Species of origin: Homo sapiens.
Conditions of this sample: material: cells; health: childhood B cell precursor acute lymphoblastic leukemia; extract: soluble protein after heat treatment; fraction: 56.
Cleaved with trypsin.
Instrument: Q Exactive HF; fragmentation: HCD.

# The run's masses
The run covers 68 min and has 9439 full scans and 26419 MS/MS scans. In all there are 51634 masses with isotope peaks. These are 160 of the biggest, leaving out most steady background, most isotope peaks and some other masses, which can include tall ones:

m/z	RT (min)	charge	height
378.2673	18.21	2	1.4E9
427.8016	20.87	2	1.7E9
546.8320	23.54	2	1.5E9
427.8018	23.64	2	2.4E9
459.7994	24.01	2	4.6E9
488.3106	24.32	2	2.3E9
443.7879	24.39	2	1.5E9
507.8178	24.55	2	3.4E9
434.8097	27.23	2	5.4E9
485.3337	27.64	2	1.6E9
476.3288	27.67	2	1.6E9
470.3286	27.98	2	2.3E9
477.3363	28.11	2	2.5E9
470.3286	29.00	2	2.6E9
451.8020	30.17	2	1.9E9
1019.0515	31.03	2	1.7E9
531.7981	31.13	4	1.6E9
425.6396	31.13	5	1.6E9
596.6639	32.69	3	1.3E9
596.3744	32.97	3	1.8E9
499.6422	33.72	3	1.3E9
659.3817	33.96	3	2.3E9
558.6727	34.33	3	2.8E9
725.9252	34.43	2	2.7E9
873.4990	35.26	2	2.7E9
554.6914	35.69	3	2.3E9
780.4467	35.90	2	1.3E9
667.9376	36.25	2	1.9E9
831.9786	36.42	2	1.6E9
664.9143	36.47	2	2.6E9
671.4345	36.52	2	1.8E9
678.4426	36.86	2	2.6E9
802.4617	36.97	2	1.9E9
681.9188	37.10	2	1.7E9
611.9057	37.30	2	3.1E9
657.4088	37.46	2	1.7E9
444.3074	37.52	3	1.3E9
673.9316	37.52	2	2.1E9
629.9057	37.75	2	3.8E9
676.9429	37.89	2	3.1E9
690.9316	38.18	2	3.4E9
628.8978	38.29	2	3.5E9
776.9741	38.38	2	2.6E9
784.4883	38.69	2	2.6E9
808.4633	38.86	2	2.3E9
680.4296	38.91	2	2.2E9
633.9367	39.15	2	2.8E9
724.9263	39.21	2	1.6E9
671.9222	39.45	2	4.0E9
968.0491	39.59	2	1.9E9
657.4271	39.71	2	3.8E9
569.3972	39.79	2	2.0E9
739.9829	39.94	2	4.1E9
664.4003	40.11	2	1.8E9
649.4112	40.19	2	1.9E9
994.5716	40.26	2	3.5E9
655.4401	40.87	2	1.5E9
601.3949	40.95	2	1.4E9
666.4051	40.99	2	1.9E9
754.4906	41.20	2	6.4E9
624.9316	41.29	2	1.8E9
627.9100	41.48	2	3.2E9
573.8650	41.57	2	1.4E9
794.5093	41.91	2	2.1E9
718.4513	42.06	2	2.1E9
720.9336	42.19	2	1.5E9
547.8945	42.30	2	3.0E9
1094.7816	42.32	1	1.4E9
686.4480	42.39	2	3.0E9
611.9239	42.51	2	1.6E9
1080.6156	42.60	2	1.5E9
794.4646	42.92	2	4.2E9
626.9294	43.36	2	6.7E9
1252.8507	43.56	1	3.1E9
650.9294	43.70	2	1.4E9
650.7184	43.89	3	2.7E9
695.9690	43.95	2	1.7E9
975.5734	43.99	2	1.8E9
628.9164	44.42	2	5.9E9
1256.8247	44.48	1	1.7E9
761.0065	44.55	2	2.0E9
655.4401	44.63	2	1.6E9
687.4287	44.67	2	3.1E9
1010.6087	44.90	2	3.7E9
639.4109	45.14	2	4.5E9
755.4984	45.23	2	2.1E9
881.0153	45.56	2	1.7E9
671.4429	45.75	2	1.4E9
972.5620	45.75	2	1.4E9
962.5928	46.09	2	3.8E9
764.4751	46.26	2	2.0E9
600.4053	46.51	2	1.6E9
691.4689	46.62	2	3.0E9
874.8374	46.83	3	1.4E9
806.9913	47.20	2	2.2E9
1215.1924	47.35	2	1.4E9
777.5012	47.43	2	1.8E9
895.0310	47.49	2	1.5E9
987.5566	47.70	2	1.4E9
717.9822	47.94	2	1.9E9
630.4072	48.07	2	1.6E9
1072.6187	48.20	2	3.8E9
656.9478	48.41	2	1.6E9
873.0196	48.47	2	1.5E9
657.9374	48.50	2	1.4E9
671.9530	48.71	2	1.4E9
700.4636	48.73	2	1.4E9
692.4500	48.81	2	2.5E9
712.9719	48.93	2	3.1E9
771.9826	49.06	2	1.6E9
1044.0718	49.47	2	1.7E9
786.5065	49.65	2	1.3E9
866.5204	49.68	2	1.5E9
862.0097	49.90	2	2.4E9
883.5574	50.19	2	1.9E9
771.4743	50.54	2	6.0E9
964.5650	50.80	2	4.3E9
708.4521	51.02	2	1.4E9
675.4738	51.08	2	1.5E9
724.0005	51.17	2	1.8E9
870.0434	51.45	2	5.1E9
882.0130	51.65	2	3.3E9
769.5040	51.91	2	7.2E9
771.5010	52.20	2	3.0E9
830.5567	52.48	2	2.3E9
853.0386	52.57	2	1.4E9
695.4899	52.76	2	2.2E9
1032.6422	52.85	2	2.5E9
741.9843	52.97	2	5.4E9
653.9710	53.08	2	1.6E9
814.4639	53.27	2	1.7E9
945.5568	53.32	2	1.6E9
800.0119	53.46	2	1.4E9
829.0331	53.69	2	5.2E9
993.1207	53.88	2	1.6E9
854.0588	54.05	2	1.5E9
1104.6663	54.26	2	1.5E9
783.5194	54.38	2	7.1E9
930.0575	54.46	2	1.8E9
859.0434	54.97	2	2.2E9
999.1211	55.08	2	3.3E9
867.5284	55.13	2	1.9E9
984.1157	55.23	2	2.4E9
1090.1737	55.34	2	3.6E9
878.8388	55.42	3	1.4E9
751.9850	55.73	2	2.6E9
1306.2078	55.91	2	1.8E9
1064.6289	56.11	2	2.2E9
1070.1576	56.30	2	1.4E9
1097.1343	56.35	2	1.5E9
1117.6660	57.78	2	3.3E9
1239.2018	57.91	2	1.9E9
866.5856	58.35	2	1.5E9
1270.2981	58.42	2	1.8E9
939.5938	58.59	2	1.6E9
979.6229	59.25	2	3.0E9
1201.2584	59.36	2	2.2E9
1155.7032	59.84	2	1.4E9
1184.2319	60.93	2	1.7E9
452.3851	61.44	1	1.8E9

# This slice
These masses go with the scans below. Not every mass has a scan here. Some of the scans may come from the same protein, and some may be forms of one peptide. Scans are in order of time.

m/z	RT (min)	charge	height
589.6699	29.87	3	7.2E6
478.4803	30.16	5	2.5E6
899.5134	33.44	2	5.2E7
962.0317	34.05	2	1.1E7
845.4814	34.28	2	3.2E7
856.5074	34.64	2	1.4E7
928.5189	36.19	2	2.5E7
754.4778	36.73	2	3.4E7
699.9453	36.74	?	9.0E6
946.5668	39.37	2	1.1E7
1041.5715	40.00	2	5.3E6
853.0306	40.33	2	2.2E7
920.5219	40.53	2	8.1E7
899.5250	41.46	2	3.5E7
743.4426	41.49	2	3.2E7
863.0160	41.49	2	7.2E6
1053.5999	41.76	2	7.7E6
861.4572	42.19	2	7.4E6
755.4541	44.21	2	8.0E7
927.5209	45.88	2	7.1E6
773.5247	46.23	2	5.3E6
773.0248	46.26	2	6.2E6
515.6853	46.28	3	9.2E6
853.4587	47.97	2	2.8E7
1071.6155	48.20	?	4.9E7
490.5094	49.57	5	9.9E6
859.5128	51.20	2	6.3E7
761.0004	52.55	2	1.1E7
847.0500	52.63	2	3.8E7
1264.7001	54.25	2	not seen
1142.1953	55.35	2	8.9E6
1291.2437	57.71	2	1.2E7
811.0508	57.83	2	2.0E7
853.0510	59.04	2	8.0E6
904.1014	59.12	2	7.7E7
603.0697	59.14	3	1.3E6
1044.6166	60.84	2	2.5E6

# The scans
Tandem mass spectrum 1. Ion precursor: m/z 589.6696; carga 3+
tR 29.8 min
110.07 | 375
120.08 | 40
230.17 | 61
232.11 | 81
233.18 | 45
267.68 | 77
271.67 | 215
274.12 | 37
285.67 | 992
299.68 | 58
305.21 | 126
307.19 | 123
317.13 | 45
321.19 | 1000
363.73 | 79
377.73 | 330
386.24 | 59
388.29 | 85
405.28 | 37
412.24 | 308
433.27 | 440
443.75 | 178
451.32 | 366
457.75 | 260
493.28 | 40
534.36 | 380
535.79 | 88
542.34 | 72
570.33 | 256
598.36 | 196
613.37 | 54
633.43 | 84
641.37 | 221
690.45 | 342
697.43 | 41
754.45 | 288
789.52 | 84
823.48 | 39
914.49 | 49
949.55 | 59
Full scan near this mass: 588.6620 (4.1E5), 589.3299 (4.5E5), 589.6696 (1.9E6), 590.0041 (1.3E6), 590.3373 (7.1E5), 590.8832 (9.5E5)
Fragment annotation: 451.32 (y1), 598.36 (y2), 299.68 (y2++), 697.43 (y3), 433.27 (b1), 570.33 (b2), 285.67 (b2++), 641.37 (b3), 321.19 (b3++), 754.45 (b4), 377.73 (b4++), 914.49 (b5), 457.75 (b5++), 535.79 (b7++), 534.36 (y2-CH4SO), 267.68 (y2-CH4SO++), 633.43 (y3-CH4SO), 690.45 (y4-CH4SO), 789.52 (y5-CH4SO), 949.55 (y6-CH4SO), 405.28 (a1), 542.34 (a2), 613.37 (a3), 274.12 (internal LC[+57.0215]), 317.13 (internal C[+57.0215]VG), 110.07 (immonium H), 305.21 (whole tag)
Potential peptides:
1. [+304.2071]-QHALC[+57.0215]VGVM[+15.9949]K[+304.2071] (near certain)

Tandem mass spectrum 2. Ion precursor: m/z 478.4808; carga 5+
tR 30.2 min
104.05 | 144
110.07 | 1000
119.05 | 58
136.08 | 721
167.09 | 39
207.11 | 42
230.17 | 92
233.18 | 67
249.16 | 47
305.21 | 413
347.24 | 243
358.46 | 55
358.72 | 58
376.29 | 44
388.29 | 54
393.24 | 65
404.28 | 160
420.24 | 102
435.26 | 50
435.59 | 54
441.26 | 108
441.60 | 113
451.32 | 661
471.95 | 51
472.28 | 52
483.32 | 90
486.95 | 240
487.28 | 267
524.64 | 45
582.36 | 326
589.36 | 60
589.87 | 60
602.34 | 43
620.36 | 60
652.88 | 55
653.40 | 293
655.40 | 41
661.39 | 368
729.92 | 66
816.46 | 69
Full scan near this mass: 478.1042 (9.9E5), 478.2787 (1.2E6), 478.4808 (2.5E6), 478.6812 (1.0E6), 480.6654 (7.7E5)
Fragment annotation: -
Potential peptides: not identified

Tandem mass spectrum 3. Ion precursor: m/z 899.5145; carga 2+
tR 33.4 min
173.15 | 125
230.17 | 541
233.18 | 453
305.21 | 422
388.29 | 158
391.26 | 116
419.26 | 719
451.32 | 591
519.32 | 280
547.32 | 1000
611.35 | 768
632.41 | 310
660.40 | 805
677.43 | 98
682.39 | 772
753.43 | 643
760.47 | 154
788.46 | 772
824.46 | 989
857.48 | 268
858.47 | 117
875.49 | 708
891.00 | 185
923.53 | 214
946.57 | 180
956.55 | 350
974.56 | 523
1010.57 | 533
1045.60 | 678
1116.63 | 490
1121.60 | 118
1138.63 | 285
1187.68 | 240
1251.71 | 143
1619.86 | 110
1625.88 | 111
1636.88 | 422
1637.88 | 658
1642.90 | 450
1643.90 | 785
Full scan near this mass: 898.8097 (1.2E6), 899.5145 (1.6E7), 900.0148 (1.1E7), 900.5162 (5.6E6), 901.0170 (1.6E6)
Fragment annotation: 451.32 (y1), 611.35 (y2), 682.39 (y3), 753.43 (y4), 824.46 (y5), 923.53 (y6), 1010.57 (y7), 1138.63 (y8), 1251.71 (y9), 419.26 (b1), 547.32 (b2), 660.40 (b3), 788.46 (b4), 875.49 (b5), 974.56 (b6), 1045.60 (b7), 1116.63 (b8), 1187.68 (b9), 1121.60 (y8-NH3), 857.48 (b5-H2O), 858.47 (b5-NH3), 956.55 (b6-H2O), 391.26 (a1), 519.32 (a2), 632.41 (a3), 760.47 (a4), 946.57 (a6), 891.00 (precursor-NH3++), 305.21 (whole tag)
Potential peptides:
1. [+304.2071]-NQLQSVAAAC[+57.0215]K[+304.2071] (near certain)

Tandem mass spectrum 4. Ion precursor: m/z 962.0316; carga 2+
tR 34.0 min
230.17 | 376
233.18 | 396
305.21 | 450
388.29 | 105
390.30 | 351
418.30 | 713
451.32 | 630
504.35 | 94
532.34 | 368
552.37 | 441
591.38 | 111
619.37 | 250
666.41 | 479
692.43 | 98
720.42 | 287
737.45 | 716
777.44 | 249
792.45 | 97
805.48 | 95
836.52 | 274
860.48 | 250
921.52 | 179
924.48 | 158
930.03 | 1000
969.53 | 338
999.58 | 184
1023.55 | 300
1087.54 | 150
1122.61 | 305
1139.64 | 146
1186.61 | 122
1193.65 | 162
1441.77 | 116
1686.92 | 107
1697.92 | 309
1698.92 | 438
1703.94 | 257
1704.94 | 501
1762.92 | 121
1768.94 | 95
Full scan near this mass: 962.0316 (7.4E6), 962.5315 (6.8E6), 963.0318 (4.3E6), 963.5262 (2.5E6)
Fragment annotation: 451.32 (y1), 552.37 (y2), 666.41 (y3), 737.45 (y4), 836.52 (y5), 999.58 (y6), 418.30 (b1), 532.34 (b2), 619.37 (b3), 720.42 (b4), 777.44 (b5), 924.48 (b6), 1087.54 (b7), 1186.61 (b8), 1139.64 (y8-CH4SO), 1441.77 (y11-CH4SO), 860.48 (b6-CH4SO), 1023.55 (b7-CH4SO), 1122.61 (b8-CH4SO), 1193.65 (b9-CH4SO), 390.30 (a1), 504.35 (a2), 591.38 (a3), 692.43 (a4), 930.03 (precursor-CH4SO++), 305.21 (whole tag)
Potential peptides:
1. [+304.2071]-LNSTGM[+15.9949]YVANTK[+304.2071] (near certain)

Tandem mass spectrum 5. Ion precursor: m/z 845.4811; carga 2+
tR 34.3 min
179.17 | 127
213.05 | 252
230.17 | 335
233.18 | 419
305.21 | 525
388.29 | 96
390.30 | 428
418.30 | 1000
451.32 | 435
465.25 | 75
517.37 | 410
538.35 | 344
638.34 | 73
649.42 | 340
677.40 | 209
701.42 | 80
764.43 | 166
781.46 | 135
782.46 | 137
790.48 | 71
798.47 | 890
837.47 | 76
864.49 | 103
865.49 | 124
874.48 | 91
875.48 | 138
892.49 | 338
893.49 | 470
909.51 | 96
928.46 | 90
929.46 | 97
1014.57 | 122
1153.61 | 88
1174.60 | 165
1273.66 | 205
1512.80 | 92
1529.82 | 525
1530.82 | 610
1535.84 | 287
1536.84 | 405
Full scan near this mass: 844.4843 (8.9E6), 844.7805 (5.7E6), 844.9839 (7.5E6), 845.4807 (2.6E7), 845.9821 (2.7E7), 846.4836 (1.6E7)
Fragment annotation: 451.32 (y1), 538.35 (y2), 701.42 (y3), 798.47 (y4), 418.30 (b1), 517.37 (b2), 677.40 (b3), 764.43 (b4), 892.49 (b5), 874.48 (b5-H2O), 390.30 (a1), 864.49 (a5), 305.21 (whole tag)
Potential peptides:
1. [+304.2071]-IVC[+57.0215]SQPYSK[+304.2071] (near certain)

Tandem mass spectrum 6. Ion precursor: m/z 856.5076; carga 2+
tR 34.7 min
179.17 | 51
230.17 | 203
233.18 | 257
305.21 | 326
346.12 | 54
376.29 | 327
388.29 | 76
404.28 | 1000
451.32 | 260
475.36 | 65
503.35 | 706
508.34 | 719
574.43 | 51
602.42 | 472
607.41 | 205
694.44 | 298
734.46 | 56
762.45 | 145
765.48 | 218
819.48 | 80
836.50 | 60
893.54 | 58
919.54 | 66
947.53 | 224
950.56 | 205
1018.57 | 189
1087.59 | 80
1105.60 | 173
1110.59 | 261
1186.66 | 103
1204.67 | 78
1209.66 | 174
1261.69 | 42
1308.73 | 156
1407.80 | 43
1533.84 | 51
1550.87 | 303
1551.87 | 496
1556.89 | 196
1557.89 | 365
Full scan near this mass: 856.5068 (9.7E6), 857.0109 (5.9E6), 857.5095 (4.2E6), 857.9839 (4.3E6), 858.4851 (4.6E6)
Fragment annotation: 451.32 (y1), 508.34 (y2), 607.41 (y3), 694.44 (y4), 765.48 (y5), 893.54 (y6), 950.56 (y7), 1110.59 (y8), 1209.66 (y9), 1308.73 (y10), 404.28 (b1), 503.35 (b2), 602.42 (b3), 762.45 (b4), 819.48 (b5), 947.53 (b6), 1018.57 (b7), 1105.60 (b8), 1204.67 (b9), 1261.69 (b10), 1087.59 (b8-H2O), 1186.66 (b9-H2O), 376.29 (a1), 475.36 (a2), 574.43 (a3), 734.46 (a4), 919.54 (a6), 346.12 (internal C[+57.0215]GQ), 305.21 (whole tag)
Potential peptides:
1. [+304.2071]-VVVC[+57.0215]GQASVGK[+304.2071] (near certain)

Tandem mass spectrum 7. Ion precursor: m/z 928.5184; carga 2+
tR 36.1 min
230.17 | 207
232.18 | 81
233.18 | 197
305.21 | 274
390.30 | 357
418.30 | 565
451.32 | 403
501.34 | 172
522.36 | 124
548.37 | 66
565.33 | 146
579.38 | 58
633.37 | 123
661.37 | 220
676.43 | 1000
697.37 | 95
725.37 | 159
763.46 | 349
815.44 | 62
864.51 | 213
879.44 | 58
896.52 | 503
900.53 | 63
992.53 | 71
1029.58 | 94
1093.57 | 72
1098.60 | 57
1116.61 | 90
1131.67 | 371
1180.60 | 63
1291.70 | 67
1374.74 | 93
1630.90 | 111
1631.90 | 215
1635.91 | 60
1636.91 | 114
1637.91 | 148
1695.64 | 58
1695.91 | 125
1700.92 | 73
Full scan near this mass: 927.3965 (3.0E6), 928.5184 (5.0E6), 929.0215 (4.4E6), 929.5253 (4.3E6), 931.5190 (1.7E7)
Fragment annotation: 451.32 (y1), 522.36 (y2), 579.38 (y3), 676.43 (y4), 763.46 (y5), 864.51 (y6), 1131.67 (y9), 1291.70 (y10), 418.30 (b1), 565.33 (b2), 725.37 (b3), 879.44 (b5), 992.53 (b6), 1093.57 (b7), 1180.60 (b8), 1374.74 (y11-CH4SO), 501.34 (b2-CH4SO), 661.37 (b3-CH4SO), 815.44 (b5-CH4SO), 1029.58 (b7-CH4SO), 1116.61 (b8-CH4SO), 390.30 (a1), 697.37 (a3), 896.52 (precursor-CH4SO++), 305.21 (whole tag)
Potential peptides:
1. [+304.2071]-IM[+15.9949]C[+57.0215]PGLTSPGAK[+304.2071] (near certain)

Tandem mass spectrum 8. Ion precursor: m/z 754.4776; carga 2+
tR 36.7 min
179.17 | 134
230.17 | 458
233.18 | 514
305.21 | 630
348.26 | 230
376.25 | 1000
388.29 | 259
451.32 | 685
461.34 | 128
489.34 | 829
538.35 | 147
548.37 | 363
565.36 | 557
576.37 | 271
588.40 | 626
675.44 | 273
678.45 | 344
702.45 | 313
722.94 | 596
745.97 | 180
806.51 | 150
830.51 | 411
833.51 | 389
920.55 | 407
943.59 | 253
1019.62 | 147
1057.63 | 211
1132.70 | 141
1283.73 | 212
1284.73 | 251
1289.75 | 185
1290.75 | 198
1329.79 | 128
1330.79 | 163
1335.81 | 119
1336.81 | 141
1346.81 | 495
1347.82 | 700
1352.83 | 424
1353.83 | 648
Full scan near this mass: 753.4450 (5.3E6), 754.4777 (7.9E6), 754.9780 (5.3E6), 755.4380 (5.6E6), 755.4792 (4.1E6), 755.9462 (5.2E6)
Fragment annotation: 451.32 (y1), 565.36 (y2), 678.45 (y3), 806.51 (y4), 920.55 (y5), 1019.62 (y6), 1132.70 (y7), 376.25 (b1), 489.34 (b2), 588.40 (b3), 702.45 (b4), 830.51 (b5), 943.59 (b6), 1057.63 (b7), 348.26 (a1), 461.34 (a2), 745.97 (precursor-NH3++), 305.21 (whole tag)
Potential peptides:
1. [+304.2071]-ALVNQLNK[+304.2071] (near certain)

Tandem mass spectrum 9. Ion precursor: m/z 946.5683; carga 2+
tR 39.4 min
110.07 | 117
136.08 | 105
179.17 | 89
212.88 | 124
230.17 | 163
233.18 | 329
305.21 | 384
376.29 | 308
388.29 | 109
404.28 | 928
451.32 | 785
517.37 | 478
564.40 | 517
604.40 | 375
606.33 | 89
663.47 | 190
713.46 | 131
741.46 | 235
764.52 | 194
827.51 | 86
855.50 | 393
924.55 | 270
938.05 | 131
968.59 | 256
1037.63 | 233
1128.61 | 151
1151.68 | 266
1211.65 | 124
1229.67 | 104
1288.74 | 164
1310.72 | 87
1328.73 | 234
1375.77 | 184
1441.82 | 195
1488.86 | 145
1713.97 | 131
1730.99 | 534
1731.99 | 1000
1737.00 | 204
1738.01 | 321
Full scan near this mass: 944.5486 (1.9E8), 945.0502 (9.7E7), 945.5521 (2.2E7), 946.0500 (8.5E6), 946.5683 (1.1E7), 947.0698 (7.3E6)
Fragment annotation: 451.32 (y1), 564.40 (y2), 663.47 (y3), 764.52 (y4), 924.55 (y5), 1037.63 (y6), 1151.68 (y7), 1288.74 (y8), 1375.77 (y9), 1488.86 (y10), 404.28 (b1), 517.37 (b2), 604.40 (b3), 741.46 (b4), 855.50 (b5), 968.59 (b6), 1128.61 (b7), 1229.67 (b8), 1328.73 (b9), 1441.82 (b10), 1211.65 (b8-H2O), 606.33 (b8-H2O++), 1310.72 (b9-H2O), 376.29 (a1), 713.46 (a4), 827.51 (a5), 938.05 (precursor-NH3++), 110.07 (immonium H), 305.21 (whole tag)
Potential peptides:
1. [+304.2071]-VLSHNLC[+57.0215]TVLK[+304.2071] (near certain)

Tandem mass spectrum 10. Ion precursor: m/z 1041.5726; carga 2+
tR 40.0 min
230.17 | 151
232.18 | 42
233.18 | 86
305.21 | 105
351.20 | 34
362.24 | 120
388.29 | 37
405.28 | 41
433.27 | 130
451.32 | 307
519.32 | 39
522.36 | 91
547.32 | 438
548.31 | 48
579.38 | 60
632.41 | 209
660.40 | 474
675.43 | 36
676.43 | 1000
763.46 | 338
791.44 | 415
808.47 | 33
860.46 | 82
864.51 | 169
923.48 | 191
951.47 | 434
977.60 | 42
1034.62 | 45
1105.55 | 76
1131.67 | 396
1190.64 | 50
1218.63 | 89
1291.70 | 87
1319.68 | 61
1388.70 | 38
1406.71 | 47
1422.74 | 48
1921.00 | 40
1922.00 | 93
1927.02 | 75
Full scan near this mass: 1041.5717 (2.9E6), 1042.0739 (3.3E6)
Relative to scan 7, this peptide measures about 226.11 Da heavier. The peaks in common include scan 7's y1, y2, y3, y4, y5, y6, y9 and y10. Moved by the same mass: scan 7's b2 to 791.44 (b5 here), b3 to 951.47 (b6 here), b5 to 1105.55 (b8 here), b6 to 1218.63 (b9 here), b7 to 1319.68 (b10 here).
Fragment annotation: 451.32 (y1), 522.36 (y2), 579.38 (y3), 676.43 (y4), 763.46 (y5), 864.51 (y6), 977.60 (y7), 1034.62 (y8), 1131.67 (y9), 1291.70 (y10), 1422.74 (y11), 362.24 (b1), 433.27 (b2), 547.32 (b3), 660.40 (b4), 791.44 (b5), 951.47 (b6), 1105.55 (b8), 1218.63 (b9), 1319.68 (b10), 1406.71 (b11), 1388.70 (b11-H2O), 405.28 (a2), 519.32 (a3), 632.41 (a4), 923.48 (a6), 1190.64 (a9), 305.21 (whole tag)
Potential peptides:
1. [+304.2071]-GANIMC[+57.0215]PGLTSPGAK[+304.2071] (near certain)

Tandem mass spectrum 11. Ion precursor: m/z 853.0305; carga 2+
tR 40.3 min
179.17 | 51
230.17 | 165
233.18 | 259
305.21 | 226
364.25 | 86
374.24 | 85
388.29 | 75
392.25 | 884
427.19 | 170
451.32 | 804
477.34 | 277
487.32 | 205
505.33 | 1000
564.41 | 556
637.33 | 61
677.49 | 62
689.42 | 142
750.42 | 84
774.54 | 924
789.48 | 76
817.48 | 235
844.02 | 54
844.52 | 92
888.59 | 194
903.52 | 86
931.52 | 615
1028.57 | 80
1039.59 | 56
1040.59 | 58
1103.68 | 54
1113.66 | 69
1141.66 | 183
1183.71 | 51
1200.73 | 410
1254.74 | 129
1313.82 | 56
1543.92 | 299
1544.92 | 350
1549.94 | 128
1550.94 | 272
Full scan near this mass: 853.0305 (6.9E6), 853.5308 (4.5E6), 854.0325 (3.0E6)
Fragment annotation: 451.32 (y1), 564.41 (y2), 677.49 (y3), 774.54 (y4), 888.59 (y5), 1103.68 (y7), 1200.73 (y8), 1313.82 (y9), 392.25 (b1), 505.33 (b2), 689.42 (b4), 817.48 (b5), 931.52 (b6), 1028.57 (b7), 1141.66 (b8), 1254.74 (b9), 1183.71 (y8-NH3), 487.32 (b2-H2O), 364.25 (a1), 477.34 (a2), 789.48 (a5), 903.52 (a6), 1113.66 (a8), 844.02 (precursor-H2O++), 844.52 (precursor-NH3++), 427.19 (internal PSQN), 637.33 (internal PSQNPI), 305.21 (whole tag)
Potential peptides:
1. [+304.2071]-SLPSQNPILK[+304.2071] (near certain)

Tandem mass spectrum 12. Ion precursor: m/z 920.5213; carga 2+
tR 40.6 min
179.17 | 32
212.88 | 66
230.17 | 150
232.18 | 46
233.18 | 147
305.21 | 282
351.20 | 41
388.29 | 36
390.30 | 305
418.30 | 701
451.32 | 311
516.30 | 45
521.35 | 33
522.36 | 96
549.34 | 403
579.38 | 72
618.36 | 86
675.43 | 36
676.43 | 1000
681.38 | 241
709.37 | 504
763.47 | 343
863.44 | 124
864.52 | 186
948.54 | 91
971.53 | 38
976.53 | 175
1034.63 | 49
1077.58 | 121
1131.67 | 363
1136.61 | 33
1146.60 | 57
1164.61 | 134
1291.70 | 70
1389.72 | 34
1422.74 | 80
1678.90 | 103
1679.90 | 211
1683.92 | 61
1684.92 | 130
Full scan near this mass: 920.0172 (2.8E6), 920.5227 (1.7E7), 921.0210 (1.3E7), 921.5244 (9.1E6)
Compared with scan 7, this peptide measures about 15.99 Da lighter. Shared peaks include scan 7's y1, y2, y3, y4, y5, y6, y9 and y10. Moved by the same mass: that scan's b2 to 549.34, b3 to 709.37, b5 to 863.44, b6 to 976.53, b7 to 1077.58.
Fragment annotation: 451.32 (y1), 522.36 (y2), 579.38 (y3), 676.43 (y4), 763.47 (y5), 864.52 (y6), 1034.63 (y8), 1131.67 (y9), 1291.70 (y10), 1422.74 (y11), 418.30 (b1), 549.34 (b2), 709.37 (b3), 863.44 (b5), 976.53 (b6), 1077.58 (b7), 1164.61 (b8), 1389.72 (b11), 1146.60 (b8-H2O), 390.30 (a1), 521.35 (a2), 681.38 (a3), 948.54 (a6), 1136.61 (a8), 305.21 (whole tag)
Potential peptides:
1. [+304.2071]-IMC[+57.0215]PGLTSPGAK[+304.2071] (near certain)

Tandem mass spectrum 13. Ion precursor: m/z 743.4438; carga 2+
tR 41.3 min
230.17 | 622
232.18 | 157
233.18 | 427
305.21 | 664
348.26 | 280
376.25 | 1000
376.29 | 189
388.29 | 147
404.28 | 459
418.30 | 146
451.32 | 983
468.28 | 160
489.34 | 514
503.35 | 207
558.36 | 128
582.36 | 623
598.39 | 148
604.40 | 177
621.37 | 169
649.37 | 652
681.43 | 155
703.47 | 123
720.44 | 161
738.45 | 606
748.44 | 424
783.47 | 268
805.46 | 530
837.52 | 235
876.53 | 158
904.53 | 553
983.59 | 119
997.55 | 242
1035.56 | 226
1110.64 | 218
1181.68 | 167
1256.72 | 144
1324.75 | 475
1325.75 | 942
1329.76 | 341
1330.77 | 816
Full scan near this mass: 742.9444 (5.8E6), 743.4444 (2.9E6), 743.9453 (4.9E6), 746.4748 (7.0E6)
Fragment annotation: 451.32 (y1), 582.36 (y2), 681.43 (y3), 738.45 (y4), 837.52 (y5), 997.55 (y6), 1110.64 (y7), 376.25 (b1), 489.34 (b2), 649.37 (b3), 748.44 (b4), 805.46 (b5), 904.53 (b6), 1035.56 (b7), 720.44 (y4-H2O), 348.26 (a1), 621.37 (a3), 876.53 (a6), 305.21 (whole tag)
Potential peptides:
1. [+304.2071]-ALC[+57.0215]VGVMK[+304.2071] (near certain)

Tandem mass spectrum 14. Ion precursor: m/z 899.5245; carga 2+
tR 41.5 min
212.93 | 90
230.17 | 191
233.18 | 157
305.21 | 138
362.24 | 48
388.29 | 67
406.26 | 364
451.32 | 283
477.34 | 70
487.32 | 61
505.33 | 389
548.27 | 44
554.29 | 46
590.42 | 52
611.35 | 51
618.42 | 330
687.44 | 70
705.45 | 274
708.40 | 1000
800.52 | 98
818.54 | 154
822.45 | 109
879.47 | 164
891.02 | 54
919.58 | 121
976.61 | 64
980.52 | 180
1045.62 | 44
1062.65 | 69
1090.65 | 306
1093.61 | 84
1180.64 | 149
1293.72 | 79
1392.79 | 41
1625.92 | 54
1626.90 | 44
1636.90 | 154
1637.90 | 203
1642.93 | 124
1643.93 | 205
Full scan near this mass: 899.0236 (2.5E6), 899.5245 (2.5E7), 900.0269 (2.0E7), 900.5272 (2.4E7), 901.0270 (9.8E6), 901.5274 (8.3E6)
Fragment annotation: 451.32 (y1), 611.35 (y2), 708.40 (y3), 822.45 (y4), 879.47 (y5), 980.52 (y6), 1093.61 (y7), 1180.64 (y8), 1293.72 (y9), 1392.79 (y10), 406.26 (b1), 505.33 (b2), 618.42 (b3), 705.45 (b4), 818.54 (b5), 919.58 (b6), 976.61 (b7), 1090.65 (b8), 487.32 (b2-H2O), 687.44 (b4-H2O), 800.52 (b5-H2O), 477.34 (a2), 590.42 (a3), 1062.65 (a8), 891.02 (precursor-NH3++), 305.21 (whole tag)
Potential peptides:
1. [+304.2071]-TVLSLTGNPC[+57.0215]K[+304.2071] (near certain)

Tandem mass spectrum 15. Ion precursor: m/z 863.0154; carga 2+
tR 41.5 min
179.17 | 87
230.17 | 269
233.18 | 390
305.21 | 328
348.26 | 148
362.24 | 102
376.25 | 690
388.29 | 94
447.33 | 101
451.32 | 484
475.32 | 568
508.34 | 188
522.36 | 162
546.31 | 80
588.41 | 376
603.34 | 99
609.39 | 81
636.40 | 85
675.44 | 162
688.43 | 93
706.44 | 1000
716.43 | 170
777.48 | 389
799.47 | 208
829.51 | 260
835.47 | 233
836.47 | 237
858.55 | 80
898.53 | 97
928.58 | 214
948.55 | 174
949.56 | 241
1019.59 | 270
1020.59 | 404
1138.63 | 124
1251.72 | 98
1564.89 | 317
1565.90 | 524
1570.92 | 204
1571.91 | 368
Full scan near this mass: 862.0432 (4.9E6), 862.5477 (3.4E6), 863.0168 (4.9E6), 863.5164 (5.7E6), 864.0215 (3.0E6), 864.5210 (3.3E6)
Fragment annotation: 451.32 (y1), 522.36 (y2), 609.39 (y3), 706.44 (y4), 777.48 (y5), 376.25 (b1), 475.32 (b2), 588.41 (b3), 675.44 (b4), 835.47 (b5), 948.55 (b6), 1019.59 (b7), 688.43 (y4-H2O), 348.26 (a1), 447.33 (a2), 305.21 (whole tag), 836.47 (b5 iso1)
Potential peptides:
1. [+304.2071]-AVLSC[+57.0215]IAPSAK[+304.2071] (near certain)

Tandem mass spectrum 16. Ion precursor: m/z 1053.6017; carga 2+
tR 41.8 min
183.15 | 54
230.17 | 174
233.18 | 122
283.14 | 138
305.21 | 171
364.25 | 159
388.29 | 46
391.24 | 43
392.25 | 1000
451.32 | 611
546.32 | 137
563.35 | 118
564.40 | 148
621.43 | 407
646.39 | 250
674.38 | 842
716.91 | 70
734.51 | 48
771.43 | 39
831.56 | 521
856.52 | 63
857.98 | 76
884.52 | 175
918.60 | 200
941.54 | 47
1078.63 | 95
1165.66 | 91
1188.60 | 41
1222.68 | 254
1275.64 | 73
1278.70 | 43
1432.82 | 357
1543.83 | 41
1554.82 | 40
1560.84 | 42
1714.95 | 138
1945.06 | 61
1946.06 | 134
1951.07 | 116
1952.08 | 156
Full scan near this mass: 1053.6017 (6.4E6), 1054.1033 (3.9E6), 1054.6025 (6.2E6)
Fragment annotation: 451.32 (y1), 564.40 (y2), 621.43 (y3), 734.51 (y4), 831.56 (y5), 918.60 (y6), 1078.63 (y7), 1165.66 (y8), 1222.68 (y9), 1432.82 (y11), 716.91 (y11++), 1714.95 (y14), 857.98 (y14++), 392.25 (b1), 546.32 (b3), 674.38 (b4), 771.43 (b5), 884.52 (b6), 941.54 (b7), 1188.60 (b9), 1275.64 (b10), 364.25 (a1), 646.39 (a4), 856.52 (a6), 283.14 (internal PGQ), 305.21 (whole tag)
Potential peptides:
1. [+304.2071]-SPGQPIGSC[+57.0215]SPLGLK[+304.2071] (near certain)

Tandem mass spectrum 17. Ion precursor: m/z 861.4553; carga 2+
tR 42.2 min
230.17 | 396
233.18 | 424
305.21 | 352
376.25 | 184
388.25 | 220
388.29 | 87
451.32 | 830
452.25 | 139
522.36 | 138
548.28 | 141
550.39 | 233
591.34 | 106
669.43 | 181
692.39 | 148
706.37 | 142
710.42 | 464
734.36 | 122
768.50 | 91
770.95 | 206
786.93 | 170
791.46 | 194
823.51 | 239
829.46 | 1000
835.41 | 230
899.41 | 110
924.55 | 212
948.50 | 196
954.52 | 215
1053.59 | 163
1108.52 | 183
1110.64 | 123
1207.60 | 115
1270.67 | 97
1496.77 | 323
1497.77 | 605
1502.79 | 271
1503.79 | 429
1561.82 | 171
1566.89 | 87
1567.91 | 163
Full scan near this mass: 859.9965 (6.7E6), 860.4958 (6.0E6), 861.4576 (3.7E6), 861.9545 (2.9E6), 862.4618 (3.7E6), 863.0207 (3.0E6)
Fragment annotation: 451.32 (y1), 550.39 (y2), 710.42 (y3), 823.51 (y4), 924.55 (y5), 1110.64 (y6), 1270.67 (y7), 452.25 (b1), 899.41 (b4), 548.28 (b2-CH4SO), 734.36 (b3-CH4SO), 835.41 (b4-CH4SO), 948.50 (b5-CH4SO), 1108.52 (b6-CH4SO), 1207.60 (b7-CH4SO), 829.46 (precursor-CH4SO++), 305.21 (whole tag)
Potential peptides:
1. [+304.2071]-M[+15.9949]C[+57.0215]WTLC[+57.0215]VK[+304.2071] (near certain)

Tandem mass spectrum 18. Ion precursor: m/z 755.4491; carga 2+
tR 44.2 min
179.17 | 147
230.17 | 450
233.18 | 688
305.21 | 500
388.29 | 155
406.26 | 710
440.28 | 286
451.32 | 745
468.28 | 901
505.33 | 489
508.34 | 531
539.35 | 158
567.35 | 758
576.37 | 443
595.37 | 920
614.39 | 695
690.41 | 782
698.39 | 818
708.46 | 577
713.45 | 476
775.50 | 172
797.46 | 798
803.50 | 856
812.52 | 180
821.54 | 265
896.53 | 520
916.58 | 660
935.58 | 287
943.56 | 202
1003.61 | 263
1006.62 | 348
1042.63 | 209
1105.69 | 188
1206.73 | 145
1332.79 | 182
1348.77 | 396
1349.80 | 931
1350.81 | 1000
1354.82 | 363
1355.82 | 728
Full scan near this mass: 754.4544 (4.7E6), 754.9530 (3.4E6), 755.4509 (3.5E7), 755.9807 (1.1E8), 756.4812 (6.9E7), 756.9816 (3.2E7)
Fragment annotation: 451.32 (y1), 614.39 (y2), 713.45 (y3), 812.52 (y4), 943.56 (y5), 1042.63 (y6), 468.28 (b1), 567.35 (b2), 698.39 (b3), 797.46 (b4), 896.53 (b5), 440.28 (a1), 539.35 (a2), 305.21 (whole tag)
Potential peptides:
1. [+304.2071]-YVMVVYK[+304.2071] (very likely)
Probable co-eluting peptide: [+304.2071]-TVANLLSGK[+304.2071], charge 2, m/z 755.98; its peaks: 505.33 (b2), 508.34 (y2), 576.37 (b3), 595.37 (y3), 690.41 (b4), 708.46 (y4), 803.50 (b5), 821.54 (y5), 916.58 (b6), 935.58 (y6), 1003.61 (b7), 1006.62 (y7), 1105.69 (y8)

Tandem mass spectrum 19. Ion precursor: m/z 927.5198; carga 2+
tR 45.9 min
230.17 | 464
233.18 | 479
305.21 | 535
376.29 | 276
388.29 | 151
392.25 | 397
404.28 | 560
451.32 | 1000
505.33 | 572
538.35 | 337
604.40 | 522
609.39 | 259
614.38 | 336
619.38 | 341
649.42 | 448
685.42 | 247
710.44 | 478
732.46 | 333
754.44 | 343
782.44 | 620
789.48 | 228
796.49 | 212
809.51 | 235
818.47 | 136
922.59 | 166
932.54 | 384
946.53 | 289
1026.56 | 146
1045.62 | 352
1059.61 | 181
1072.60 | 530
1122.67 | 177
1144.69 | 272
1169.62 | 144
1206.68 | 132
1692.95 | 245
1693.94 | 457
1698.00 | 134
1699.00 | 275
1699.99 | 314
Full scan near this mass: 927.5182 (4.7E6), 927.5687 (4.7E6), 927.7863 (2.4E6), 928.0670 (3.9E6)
Fragment annotation: 451.32 (y1), 614.38 (y2), 685.42 (y3), 1072.60 (y6), 404.28 (b1), 505.33 (b2), 619.38 (b4), 782.44 (b5), 1026.56 (b7), 1169.62 (b8), 376.29 (a1), 754.44 (a5), 305.21 (whole tag)
Potential peptides:
1. [+304.2071]-VTGGYPFE[+14.0157]AYK[+304.2071] (very likely)

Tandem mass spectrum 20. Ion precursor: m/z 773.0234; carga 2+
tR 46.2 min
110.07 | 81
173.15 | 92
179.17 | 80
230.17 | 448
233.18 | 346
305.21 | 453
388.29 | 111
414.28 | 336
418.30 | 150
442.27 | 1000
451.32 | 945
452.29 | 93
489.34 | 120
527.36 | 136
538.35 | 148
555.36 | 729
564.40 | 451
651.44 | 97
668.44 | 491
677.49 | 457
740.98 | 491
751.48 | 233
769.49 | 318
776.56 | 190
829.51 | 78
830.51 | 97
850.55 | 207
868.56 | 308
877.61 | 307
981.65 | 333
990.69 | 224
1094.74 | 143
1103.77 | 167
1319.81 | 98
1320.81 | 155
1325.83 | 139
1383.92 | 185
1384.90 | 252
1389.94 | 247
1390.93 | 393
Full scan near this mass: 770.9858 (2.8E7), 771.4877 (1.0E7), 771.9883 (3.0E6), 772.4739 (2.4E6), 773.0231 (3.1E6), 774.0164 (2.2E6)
Fragment annotation: 451.32 (y1), 564.40 (y2), 677.49 (y3), 776.56 (y4), 877.61 (y5), 990.69 (y6), 1103.77 (y7), 442.27 (b1), 555.36 (b2), 668.44 (b3), 769.49 (b4), 868.56 (b5), 981.65 (b6), 1094.74 (b7), 751.48 (b4-H2O), 850.55 (b5-H2O), 414.28 (a1), 527.36 (a2), 110.07 (immonium H), 305.21 (whole tag)
Potential peptides:
1. [+304.2071]-HLLTVLLK[+304.2071] (near certain)

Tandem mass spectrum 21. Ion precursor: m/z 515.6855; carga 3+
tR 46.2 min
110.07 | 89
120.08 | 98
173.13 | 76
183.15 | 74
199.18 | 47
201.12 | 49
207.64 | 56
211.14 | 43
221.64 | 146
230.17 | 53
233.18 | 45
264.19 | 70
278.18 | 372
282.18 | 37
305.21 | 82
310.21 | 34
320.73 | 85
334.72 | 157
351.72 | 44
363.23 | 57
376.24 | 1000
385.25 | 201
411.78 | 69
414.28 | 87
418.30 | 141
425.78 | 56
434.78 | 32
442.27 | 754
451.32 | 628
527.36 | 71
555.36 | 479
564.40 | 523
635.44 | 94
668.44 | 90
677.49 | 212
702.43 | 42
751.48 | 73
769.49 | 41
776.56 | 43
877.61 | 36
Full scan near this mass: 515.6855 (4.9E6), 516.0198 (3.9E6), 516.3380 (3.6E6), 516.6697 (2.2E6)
Same neutral mass as scan 20, in a different charge state and at about the same time. Shared peaks include scan 20's b2, b3, b4, y1, y2, y3, y4 and y5.
Fragment annotation: 451.32 (y1), 564.40 (y2), 677.49 (y3), 776.56 (y4), 877.61 (y5), 442.27 (b1), 221.64 (b1++), 555.36 (b2), 278.18 (b2++), 668.44 (b3), 334.72 (b3++), 769.49 (b4), 385.25 (b4++), 434.78 (b5++), 751.48 (b4-H2O), 376.24 (b4-H2O++), 425.78 (b5-H2O++), 414.28 (a1), 527.36 (a2), 173.13 (internal TV-CO), 201.12 (internal TV), 110.07 (immonium H), 305.21 (whole tag)
Potential peptides:
1. [+304.2071]-HLLTVLLK[+304.2071] (near certain)

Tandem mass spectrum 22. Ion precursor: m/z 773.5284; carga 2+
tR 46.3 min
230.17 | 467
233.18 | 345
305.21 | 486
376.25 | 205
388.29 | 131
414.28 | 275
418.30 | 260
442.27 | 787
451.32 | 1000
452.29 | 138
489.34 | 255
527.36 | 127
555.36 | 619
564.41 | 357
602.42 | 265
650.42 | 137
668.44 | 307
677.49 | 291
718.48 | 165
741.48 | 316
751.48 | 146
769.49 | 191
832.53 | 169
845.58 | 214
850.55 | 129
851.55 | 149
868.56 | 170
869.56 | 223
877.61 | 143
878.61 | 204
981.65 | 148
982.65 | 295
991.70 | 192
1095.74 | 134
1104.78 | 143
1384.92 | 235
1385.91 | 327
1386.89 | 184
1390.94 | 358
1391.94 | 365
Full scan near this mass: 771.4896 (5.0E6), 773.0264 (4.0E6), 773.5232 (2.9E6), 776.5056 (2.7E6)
Fragment annotation: 451.32 (y1), 564.41 (y2), 677.49 (y3), 877.61 (y5), 442.27 (b1), 555.36 (b2), 668.44 (b3), 769.49 (b4), 868.56 (b5), 981.65 (b6), 751.48 (b4-H2O), 850.55 (b5-H2O), 414.28 (a1), 527.36 (a2), 305.21 (whole tag), 851.55 (b5-H2O iso1), 869.56 (b5 iso1), 878.61 (y5 iso1), 982.65 (b6 iso1)
Potential peptides:
1. [+304.2071]-HLLTVLLK[+304.2071] at M+1 (near certain)

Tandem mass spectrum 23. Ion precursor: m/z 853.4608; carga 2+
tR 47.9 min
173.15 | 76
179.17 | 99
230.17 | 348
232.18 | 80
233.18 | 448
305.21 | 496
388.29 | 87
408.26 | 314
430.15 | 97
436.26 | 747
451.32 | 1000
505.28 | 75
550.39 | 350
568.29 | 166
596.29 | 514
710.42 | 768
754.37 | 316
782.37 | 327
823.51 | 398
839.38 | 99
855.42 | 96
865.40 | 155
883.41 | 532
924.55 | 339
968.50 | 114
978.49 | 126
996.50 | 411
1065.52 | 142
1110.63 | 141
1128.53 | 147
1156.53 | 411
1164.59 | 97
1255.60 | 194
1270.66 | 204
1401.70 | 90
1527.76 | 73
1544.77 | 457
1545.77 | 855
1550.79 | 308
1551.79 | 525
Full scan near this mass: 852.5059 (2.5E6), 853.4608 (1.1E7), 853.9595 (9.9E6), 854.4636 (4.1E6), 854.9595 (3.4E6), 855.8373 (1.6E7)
Against scan 17, the neutral mass is about 15.99 Da lighter. Shared peaks include scan 17's y1, y2, y3, y4, y5, y6 and y7. Shifted by that mass: that scan's b1 to 436.26, b4 to 883.41.
Fragment annotation: 451.32 (y1), 550.39 (y2), 710.42 (y3), 823.51 (y4), 924.55 (y5), 1110.63 (y6), 1270.66 (y7), 436.26 (b1), 596.29 (b2), 782.37 (b3), 883.41 (b4), 996.50 (b5), 1156.53 (b6), 1255.60 (b7), 865.40 (b4-H2O), 978.49 (b5-H2O), 408.26 (a1), 568.29 (a2), 754.37 (a3), 855.42 (a4), 968.50 (a5), 1128.53 (a6), 305.21 (whole tag)
Potential peptides:
1. [+304.2071]-MC[+57.0215]WTLC[+57.0215]VK[+304.2071] (near certain)

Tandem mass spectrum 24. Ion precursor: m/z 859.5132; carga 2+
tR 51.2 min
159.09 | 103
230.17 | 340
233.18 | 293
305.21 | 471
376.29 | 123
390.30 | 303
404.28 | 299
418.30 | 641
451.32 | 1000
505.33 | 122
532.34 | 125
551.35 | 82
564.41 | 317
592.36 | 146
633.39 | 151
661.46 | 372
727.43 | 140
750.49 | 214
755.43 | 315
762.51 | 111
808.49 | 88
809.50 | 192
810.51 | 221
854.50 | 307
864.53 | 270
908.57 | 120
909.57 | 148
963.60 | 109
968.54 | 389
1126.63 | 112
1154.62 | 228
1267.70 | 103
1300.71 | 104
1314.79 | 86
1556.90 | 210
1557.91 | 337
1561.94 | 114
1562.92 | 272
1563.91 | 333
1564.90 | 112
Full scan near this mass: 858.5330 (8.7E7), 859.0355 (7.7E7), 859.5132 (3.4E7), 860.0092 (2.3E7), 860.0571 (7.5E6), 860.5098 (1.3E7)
Fragment annotation: 451.32 (y1), 564.41 (y2), 750.49 (y3), 864.53 (y4), 963.60 (y5), 1300.71 (y8), 418.30 (b1), 505.33 (b2), 592.36 (b3), 755.43 (b4), 854.50 (b5), 968.54 (b6), 1154.62 (b7), 1267.70 (b8), 390.30 (a1), 727.43 (a4), 159.09 (immonium W), 305.21 (whole tag)
Potential peptides:
1. [+304.2071]-ISSYVNWIK[+304.2071] (near certain)

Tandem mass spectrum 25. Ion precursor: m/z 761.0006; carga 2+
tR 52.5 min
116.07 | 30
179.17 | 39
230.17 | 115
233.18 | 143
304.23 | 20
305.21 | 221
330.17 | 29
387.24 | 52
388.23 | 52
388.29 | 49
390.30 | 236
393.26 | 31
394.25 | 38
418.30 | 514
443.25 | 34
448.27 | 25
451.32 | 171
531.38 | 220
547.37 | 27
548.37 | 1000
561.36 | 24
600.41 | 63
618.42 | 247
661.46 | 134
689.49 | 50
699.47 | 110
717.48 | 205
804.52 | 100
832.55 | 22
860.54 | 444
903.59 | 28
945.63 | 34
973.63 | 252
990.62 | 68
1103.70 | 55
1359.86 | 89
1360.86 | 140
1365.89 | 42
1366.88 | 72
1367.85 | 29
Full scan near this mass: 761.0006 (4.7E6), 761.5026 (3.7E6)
Fragment annotation: 451.32 (y1), 548.37 (y2), 661.46 (y3), 804.52 (y4), 903.59 (y5), 990.62 (y6), 1103.70 (y7), 418.30 (b1), 531.38 (b2), 618.42 (b3), 717.48 (b4), 860.54 (b5), 973.63 (b6), 600.41 (b3-H2O), 699.47 (b4-H2O), 390.30 (a1), 689.49 (a4), 832.55 (a5), 945.63 (a6), 330.17 (internal SVE[+14.0157]), 443.25 (internal LSVE[+14.0157]), 305.21 (whole tag)
Potential peptides:
1. [+304.2071]-ILSVE[+14.0157]LPK[+304.2071] (very likely)

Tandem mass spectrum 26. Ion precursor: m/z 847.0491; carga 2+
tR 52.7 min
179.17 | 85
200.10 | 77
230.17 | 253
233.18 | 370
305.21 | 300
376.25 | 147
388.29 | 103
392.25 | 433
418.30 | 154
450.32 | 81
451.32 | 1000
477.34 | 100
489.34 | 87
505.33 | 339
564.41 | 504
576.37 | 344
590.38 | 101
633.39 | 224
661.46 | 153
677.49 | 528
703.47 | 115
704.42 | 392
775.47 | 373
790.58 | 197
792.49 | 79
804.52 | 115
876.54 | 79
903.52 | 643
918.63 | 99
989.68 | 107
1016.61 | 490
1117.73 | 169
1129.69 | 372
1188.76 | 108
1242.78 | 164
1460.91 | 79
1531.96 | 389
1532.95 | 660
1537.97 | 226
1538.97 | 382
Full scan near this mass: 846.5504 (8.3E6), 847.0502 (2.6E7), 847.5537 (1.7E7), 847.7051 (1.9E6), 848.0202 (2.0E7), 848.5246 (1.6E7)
Fragment annotation: 451.32 (y1), 564.41 (y2), 677.49 (y3), 790.58 (y4), 918.63 (y5), 989.68 (y6), 1117.73 (y8), 1188.76 (y9), 392.25 (b1), 505.33 (b2), 576.37 (b3), 633.39 (b4), 704.42 (b5), 775.47 (b6), 903.52 (b7), 1016.61 (b8), 1129.69 (b9), 1242.78 (b10), 477.34 (a2), 200.10 (internal AQ), 305.21 (whole tag)
Potential peptides:
1. [+304.2071]-SLAGAAQILLK[+304.2071] (near certain)

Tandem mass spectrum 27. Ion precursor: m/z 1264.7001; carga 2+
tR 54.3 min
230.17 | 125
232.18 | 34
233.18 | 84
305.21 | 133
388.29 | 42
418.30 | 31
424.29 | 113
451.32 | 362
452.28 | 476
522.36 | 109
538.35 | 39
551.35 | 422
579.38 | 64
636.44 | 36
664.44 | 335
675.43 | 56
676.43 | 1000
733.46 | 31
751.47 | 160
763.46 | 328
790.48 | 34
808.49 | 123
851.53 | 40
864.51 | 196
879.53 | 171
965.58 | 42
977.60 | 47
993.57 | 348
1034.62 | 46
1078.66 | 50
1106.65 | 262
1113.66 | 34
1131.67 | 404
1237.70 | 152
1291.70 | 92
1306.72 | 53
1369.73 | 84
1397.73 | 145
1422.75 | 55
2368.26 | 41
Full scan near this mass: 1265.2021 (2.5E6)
Compared with scan 10, the neutral mass is about 446.26 Da heavier. Shared peaks include that scan's y4, y5, y6, y7, y8, y9, y10 and y11. Shifted by that mass: scan 10's b1 to 808.49 (b5 here), b2 to 879.53 (b6 here), b3 to 993.57 (b7 here), b4 to 1106.65 (b8 here), b5 to 1237.70 (b9 here).
Fragment annotation: 451.32 (y1), 522.36 (y2), 579.38 (y3), 676.43 (y4), 763.46 (y5), 864.51 (y6), 977.60 (y7), 1034.62 (y8), 1131.67 (y9), 1291.70 (y10), 1422.75 (y11), 452.28 (b1), 551.35 (b2), 664.44 (b3), 751.47 (b4), 808.49 (b5), 879.53 (b6), 993.57 (b7), 1106.65 (b8), 1237.70 (b9), 1397.73 (b10), 1113.66 (y9-H2O), 733.46 (b4-H2O), 790.48 (b5-H2O), 424.29 (a1), 636.44 (a3), 851.53 (a6), 965.58 (a7), 1078.66 (a8), 1369.73 (a10), 305.21 (whole tag)
Potential peptides:
1. [+304.2071]-FVLSGANIMC[+57.0215]PGLTSPGAK[+304.2071] (near certain)

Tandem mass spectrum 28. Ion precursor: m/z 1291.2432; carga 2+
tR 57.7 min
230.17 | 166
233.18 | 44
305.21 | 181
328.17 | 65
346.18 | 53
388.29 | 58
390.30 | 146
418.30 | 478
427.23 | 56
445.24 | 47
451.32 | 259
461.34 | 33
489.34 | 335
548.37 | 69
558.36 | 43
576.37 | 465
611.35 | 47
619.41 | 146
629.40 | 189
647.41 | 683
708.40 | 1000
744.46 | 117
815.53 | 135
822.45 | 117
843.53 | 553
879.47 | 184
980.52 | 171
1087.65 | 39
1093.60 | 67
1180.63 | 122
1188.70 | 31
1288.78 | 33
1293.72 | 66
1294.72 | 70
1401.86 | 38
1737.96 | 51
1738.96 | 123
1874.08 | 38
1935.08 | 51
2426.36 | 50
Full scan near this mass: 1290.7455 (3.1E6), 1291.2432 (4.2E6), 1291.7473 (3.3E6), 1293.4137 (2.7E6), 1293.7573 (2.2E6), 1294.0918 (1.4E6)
Fragment annotation: 451.32 (y1), 611.35 (y2), 708.40 (y3), 822.45 (y4), 879.47 (y5), 980.52 (y6), 1093.60 (y7), 1180.63 (y8), 1293.72 (y9), 1737.96 (y13), 418.30 (b1), 489.34 (b2), 576.37 (b3), 647.41 (b4), 744.46 (b5), 843.53 (b6), 1087.65 (b8), 1188.70 (b9), 558.36 (b3-H2O), 629.40 (b4-H2O), 390.30 (a1), 461.34 (a2), 548.37 (a3), 619.41 (a4), 815.53 (a6), 328.17 (internal PFT-H2O), 346.18 (internal PFT), 445.24 (internal VPFT), 305.21 (whole tag), 1294.72 (y9 iso1), 1738.96 (y13 iso1)
Potential peptides:
1. [+304.2071]-LASAPVPFTVLSLTGNPC[+57.0215]K[+304.2071] at M+1 (near certain)

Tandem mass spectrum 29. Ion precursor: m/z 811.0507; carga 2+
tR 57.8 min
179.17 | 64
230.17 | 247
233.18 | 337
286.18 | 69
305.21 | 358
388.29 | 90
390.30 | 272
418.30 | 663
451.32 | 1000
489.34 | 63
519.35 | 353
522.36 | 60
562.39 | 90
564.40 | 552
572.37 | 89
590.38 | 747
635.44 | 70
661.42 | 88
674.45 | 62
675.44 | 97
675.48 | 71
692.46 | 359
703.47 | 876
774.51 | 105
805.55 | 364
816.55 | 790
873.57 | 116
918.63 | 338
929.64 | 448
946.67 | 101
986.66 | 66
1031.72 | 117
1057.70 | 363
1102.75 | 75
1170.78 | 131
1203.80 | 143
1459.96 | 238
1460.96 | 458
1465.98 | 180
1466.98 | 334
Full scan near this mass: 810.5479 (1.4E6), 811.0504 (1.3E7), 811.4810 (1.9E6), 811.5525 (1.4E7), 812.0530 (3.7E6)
Fragment annotation: 451.32 (y1), 564.40 (y2), 692.46 (y3), 805.55 (y4), 918.63 (y5), 1031.72 (y6), 1102.75 (y7), 1203.80 (y8), 418.30 (b1), 519.35 (b2), 590.38 (b3), 703.47 (b4), 816.55 (b5), 929.64 (b6), 1057.70 (b7), 1170.78 (b8), 674.45 (y3-H2O), 675.44 (y3-NH3), 572.37 (b3-H2O), 390.30 (a1), 562.39 (a3), 286.18 (internal TAI), 305.21 (whole tag)
Potential peptides:
1. [+304.2071]-LTAILLQIK[+304.2071] (near certain)

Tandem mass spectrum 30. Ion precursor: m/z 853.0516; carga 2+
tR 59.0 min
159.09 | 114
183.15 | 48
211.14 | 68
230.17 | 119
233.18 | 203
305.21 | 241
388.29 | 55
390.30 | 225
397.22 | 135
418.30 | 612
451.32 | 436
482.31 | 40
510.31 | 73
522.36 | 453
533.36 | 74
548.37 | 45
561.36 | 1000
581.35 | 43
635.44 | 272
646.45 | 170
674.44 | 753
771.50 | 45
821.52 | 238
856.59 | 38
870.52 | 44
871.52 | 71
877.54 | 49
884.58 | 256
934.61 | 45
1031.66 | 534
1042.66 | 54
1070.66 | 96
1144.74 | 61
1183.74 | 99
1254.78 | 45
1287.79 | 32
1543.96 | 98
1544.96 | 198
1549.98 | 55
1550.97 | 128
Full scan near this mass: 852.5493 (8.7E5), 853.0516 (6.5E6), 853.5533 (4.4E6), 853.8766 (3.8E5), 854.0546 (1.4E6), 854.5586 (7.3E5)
Fragment annotation: 451.32 (y1), 522.36 (y2), 635.44 (y3), 821.52 (y4), 934.61 (y5), 1031.66 (y6), 1144.74 (y7), 1287.79 (y8), 418.30 (b1), 561.36 (b2), 674.44 (b3), 771.50 (b4), 884.58 (b5), 1070.66 (b6), 1183.74 (b7), 1254.78 (b8), 390.30 (a1), 533.36 (a2), 646.45 (a3), 856.59 (a5), 1042.66 (a6), 183.15 (internal LP-CO), 211.14 (internal LP), 397.22 (internal PLW), 510.31 (internal LPLW), 581.35 (internal PLWLA), 159.09 (immonium W), 305.21 (whole tag)
Potential peptides:
1. [+304.2071]-LE[+14.0157]LPLWLAK[+304.2071] (very likely)

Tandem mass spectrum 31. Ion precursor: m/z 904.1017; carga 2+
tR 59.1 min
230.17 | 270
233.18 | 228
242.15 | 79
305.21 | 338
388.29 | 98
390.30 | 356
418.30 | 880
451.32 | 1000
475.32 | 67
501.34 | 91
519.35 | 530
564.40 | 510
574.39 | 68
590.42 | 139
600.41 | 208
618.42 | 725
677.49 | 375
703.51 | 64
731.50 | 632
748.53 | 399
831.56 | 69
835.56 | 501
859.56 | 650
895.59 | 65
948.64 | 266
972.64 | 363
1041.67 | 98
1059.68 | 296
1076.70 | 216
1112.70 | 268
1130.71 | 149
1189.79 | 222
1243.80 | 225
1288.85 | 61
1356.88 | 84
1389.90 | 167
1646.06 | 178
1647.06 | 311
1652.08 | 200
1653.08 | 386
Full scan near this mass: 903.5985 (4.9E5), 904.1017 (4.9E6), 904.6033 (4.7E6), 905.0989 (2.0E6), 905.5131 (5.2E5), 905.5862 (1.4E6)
Fragment annotation: 451.32 (y1), 564.40 (y2), 677.49 (y3), 748.53 (y4), 835.56 (y5), 948.64 (y6), 1076.70 (y7), 1189.79 (y8), 1288.85 (y9), 1389.90 (y10), 418.30 (b1), 519.35 (b2), 618.42 (b3), 731.50 (b4), 859.56 (b5), 972.64 (b6), 1059.68 (b7), 1130.71 (b8), 1243.80 (b9), 1356.88 (b10), 501.34 (b2-H2O), 600.41 (b3-H2O), 1041.67 (b7-H2O), 1112.70 (b8-H2O), 390.30 (a1), 590.42 (a3), 703.51 (a4), 831.56 (a5), 895.59 (precursor-NH3++), 242.15 (internal LQ), 305.21 (whole tag)
Potential peptides:
1. [+304.2071]-ITVLQLSALLK[+304.2071] (near certain)

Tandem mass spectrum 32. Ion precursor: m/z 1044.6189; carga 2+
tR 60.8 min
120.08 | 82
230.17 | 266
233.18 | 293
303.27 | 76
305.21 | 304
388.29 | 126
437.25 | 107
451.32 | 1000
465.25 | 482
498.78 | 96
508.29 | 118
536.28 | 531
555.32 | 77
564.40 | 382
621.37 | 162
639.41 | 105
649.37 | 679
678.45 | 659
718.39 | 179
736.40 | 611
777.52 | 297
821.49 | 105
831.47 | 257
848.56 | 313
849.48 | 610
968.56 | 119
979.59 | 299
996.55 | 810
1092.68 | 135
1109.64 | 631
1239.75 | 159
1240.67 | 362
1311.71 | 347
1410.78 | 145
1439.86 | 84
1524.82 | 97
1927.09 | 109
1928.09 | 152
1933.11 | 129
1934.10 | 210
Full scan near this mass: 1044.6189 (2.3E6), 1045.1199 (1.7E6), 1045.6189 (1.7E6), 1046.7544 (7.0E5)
Fragment annotation: 451.32 (y1), 564.40 (y2), 678.45 (y3), 777.52 (y4), 848.56 (y5), 979.59 (y6), 1092.68 (y7), 1239.75 (y8), 1439.86 (y10), 465.25 (b1), 536.28 (b2), 649.37 (b3), 736.40 (b4), 849.48 (b5), 996.55 (b6), 1109.64 (b7), 1240.67 (b8), 1311.71 (b9), 1410.78 (b10), 1524.82 (b11), 718.39 (b4-H2O), 831.47 (b5-H2O), 437.25 (a1), 508.29 (a2), 621.37 (a3), 821.49 (a5), 968.56 (a6), 120.08 (immonium F), 305.21 (whole tag)
Potential peptides:
1. [+304.2071]-C[+57.0215]ALSLFLMAVNIK[+304.2071] (near certain)

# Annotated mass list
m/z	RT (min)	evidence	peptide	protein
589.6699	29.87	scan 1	[+304.2071]-QHALC[+57.0215]VGVM[+15.9949]K[+304.2071]	MCTS1 (or a close relative)
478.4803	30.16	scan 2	unassigned	-
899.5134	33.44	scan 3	[+304.2071]-NQLQSVAAAC[+57.0215]K[+304.2071]	UBR4
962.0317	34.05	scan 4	[+304.2071]-LNSTGM[+15.9949]YVANTK[+304.2071]	UBR4
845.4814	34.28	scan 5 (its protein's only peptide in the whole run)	[+304.2071]-IVC[+57.0215]SQPYSK[+304.2071]	XRCC1 (rests on one peptide)
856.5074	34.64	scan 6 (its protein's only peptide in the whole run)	[+304.2071]-VVVC[+57.0215]GQASVGK[+304.2071]	NKIRAS2 (rests on one peptide)
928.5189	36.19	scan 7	[+304.2071]-IM[+15.9949]C[+57.0215]PGLTSPGAK[+304.2071]	MCTS1 (or a close relative)
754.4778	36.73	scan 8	[+304.2071]-ALVNQLNK[+304.2071]	UBR4
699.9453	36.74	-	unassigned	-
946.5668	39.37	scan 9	[+304.2071]-VLSHNLC[+57.0215]TVLK[+304.2071]	SWAP70
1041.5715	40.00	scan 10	[+304.2071]-GANIMC[+57.0215]PGLTSPGAK[+304.2071]	MCTS1 (or a close relative)
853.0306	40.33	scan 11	[+304.2071]-SLPSQNPILK[+304.2071]	SRRT
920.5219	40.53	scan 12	[+304.2071]-IMC[+57.0215]PGLTSPGAK[+304.2071]	MCTS1 (or a close relative)
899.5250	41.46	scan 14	[+304.2071]-TVLSLTGNPC[+57.0215]K[+304.2071]	UBR4
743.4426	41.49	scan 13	[+304.2071]-ALC[+57.0215]VGVMK[+304.2071]	MCTS1 (or a close relative)
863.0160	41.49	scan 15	[+304.2071]-AVLSC[+57.0215]IAPSAK[+304.2071]	NCAPG
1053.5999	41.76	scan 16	[+304.2071]-SPGQPIGSC[+57.0215]SPLGLK[+304.2071]	TARBP1
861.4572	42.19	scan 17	[+304.2071]-M[+15.9949]C[+57.0215]WTLC[+57.0215]VK[+304.2071]	SWAP70
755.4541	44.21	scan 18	[+304.2071]-YVMVVYK[+304.2071]	NCAPG
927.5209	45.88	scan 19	[+304.2071]-VTGGYPFE[+14.0157]AYK[+304.2071]	UBA6
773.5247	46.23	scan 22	[+304.2071]-HLLTVLLK[+304.2071] at M+1	UBR4
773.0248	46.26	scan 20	[+304.2071]-HLLTVLLK[+304.2071]	UBR4
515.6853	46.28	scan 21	[+304.2071]-HLLTVLLK[+304.2071]	UBR4
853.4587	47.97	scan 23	[+304.2071]-MC[+57.0215]WTLC[+57.0215]VK[+304.2071]	SWAP70
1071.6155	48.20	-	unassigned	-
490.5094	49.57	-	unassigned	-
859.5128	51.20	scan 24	[+304.2071]-ISSYVNWIK[+304.2071]	UBR4
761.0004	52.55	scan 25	[+304.2071]-ILSVE[+14.0157]LPK[+304.2071]	GINS3
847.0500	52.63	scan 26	[+304.2071]-SLAGAAQILLK[+304.2071]	MED17
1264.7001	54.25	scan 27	[+304.2071]-FVLSGANIMC[+57.0215]PGLTSPGAK[+304.2071]	MCTS1 (or a close relative)
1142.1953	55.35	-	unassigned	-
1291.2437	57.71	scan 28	[+304.2071]-LASAPVPFTVLSLTGNPC[+57.0215]K[+304.2071] at M+1	UBR4
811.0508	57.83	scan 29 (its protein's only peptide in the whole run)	[+304.2071]-LTAILLQIK[+304.2071]	LIN9 (rests on one peptide)
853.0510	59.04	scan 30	[+304.2071]-LE[+14.0157]LPLWLAK[+304.2071]	GINS3
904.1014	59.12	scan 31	[+304.2071]-ITVLQLSALLK[+304.2071]	UBR4
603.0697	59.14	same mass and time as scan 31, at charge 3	[+304.2071]-ITVLQLSALLK[+304.2071]	UBR4
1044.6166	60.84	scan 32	[+304.2071]-C[+57.0215]ALSLFLMAVNIK[+304.2071]	UBR4

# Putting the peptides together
- Scans 1, 7, 10, 12, 13 and 27: 5 peptides of Malignant T-cell-amplified sequence 1 (MCTS1, Q9ULC4). These scans cover residues 104-122 and 140-149 of its 181 residues. Each could also come from a close relative.
- Scans 3, 4, 8, 14, 20, 21, 22, 24, 28, 31 and 32: 9 peptides of E3 ubiquitin-protein ligase UBR4 (UBR4, Q5T4S7). These scans cover residues 95-105, 1047-1055, 1921-1931, 1945-1963, 2321-2332, 3394-3401, 3992-4004 and 4503-4510 of its 5183 residues.
- Scans 9, 17 and 23: 2 peptides of Switch-associated protein 70 (SWAP70, Q9UH65). These scans cover residues 34-44 and 93-100 of its 585 residues.
- Scans 15 and 18: 2 peptides of Condensin complex subunit 3 (NCAPG, Q9BPX3). These scans cover residues 54-60 and 198-208 of its 1015 residues.
- Scans 25 and 30: 2 peptides of DNA replication complex GINS protein PSF3 (GINS3, Q9BRX5). These scans cover residues 66-74 and 83-90 of its 216 residues.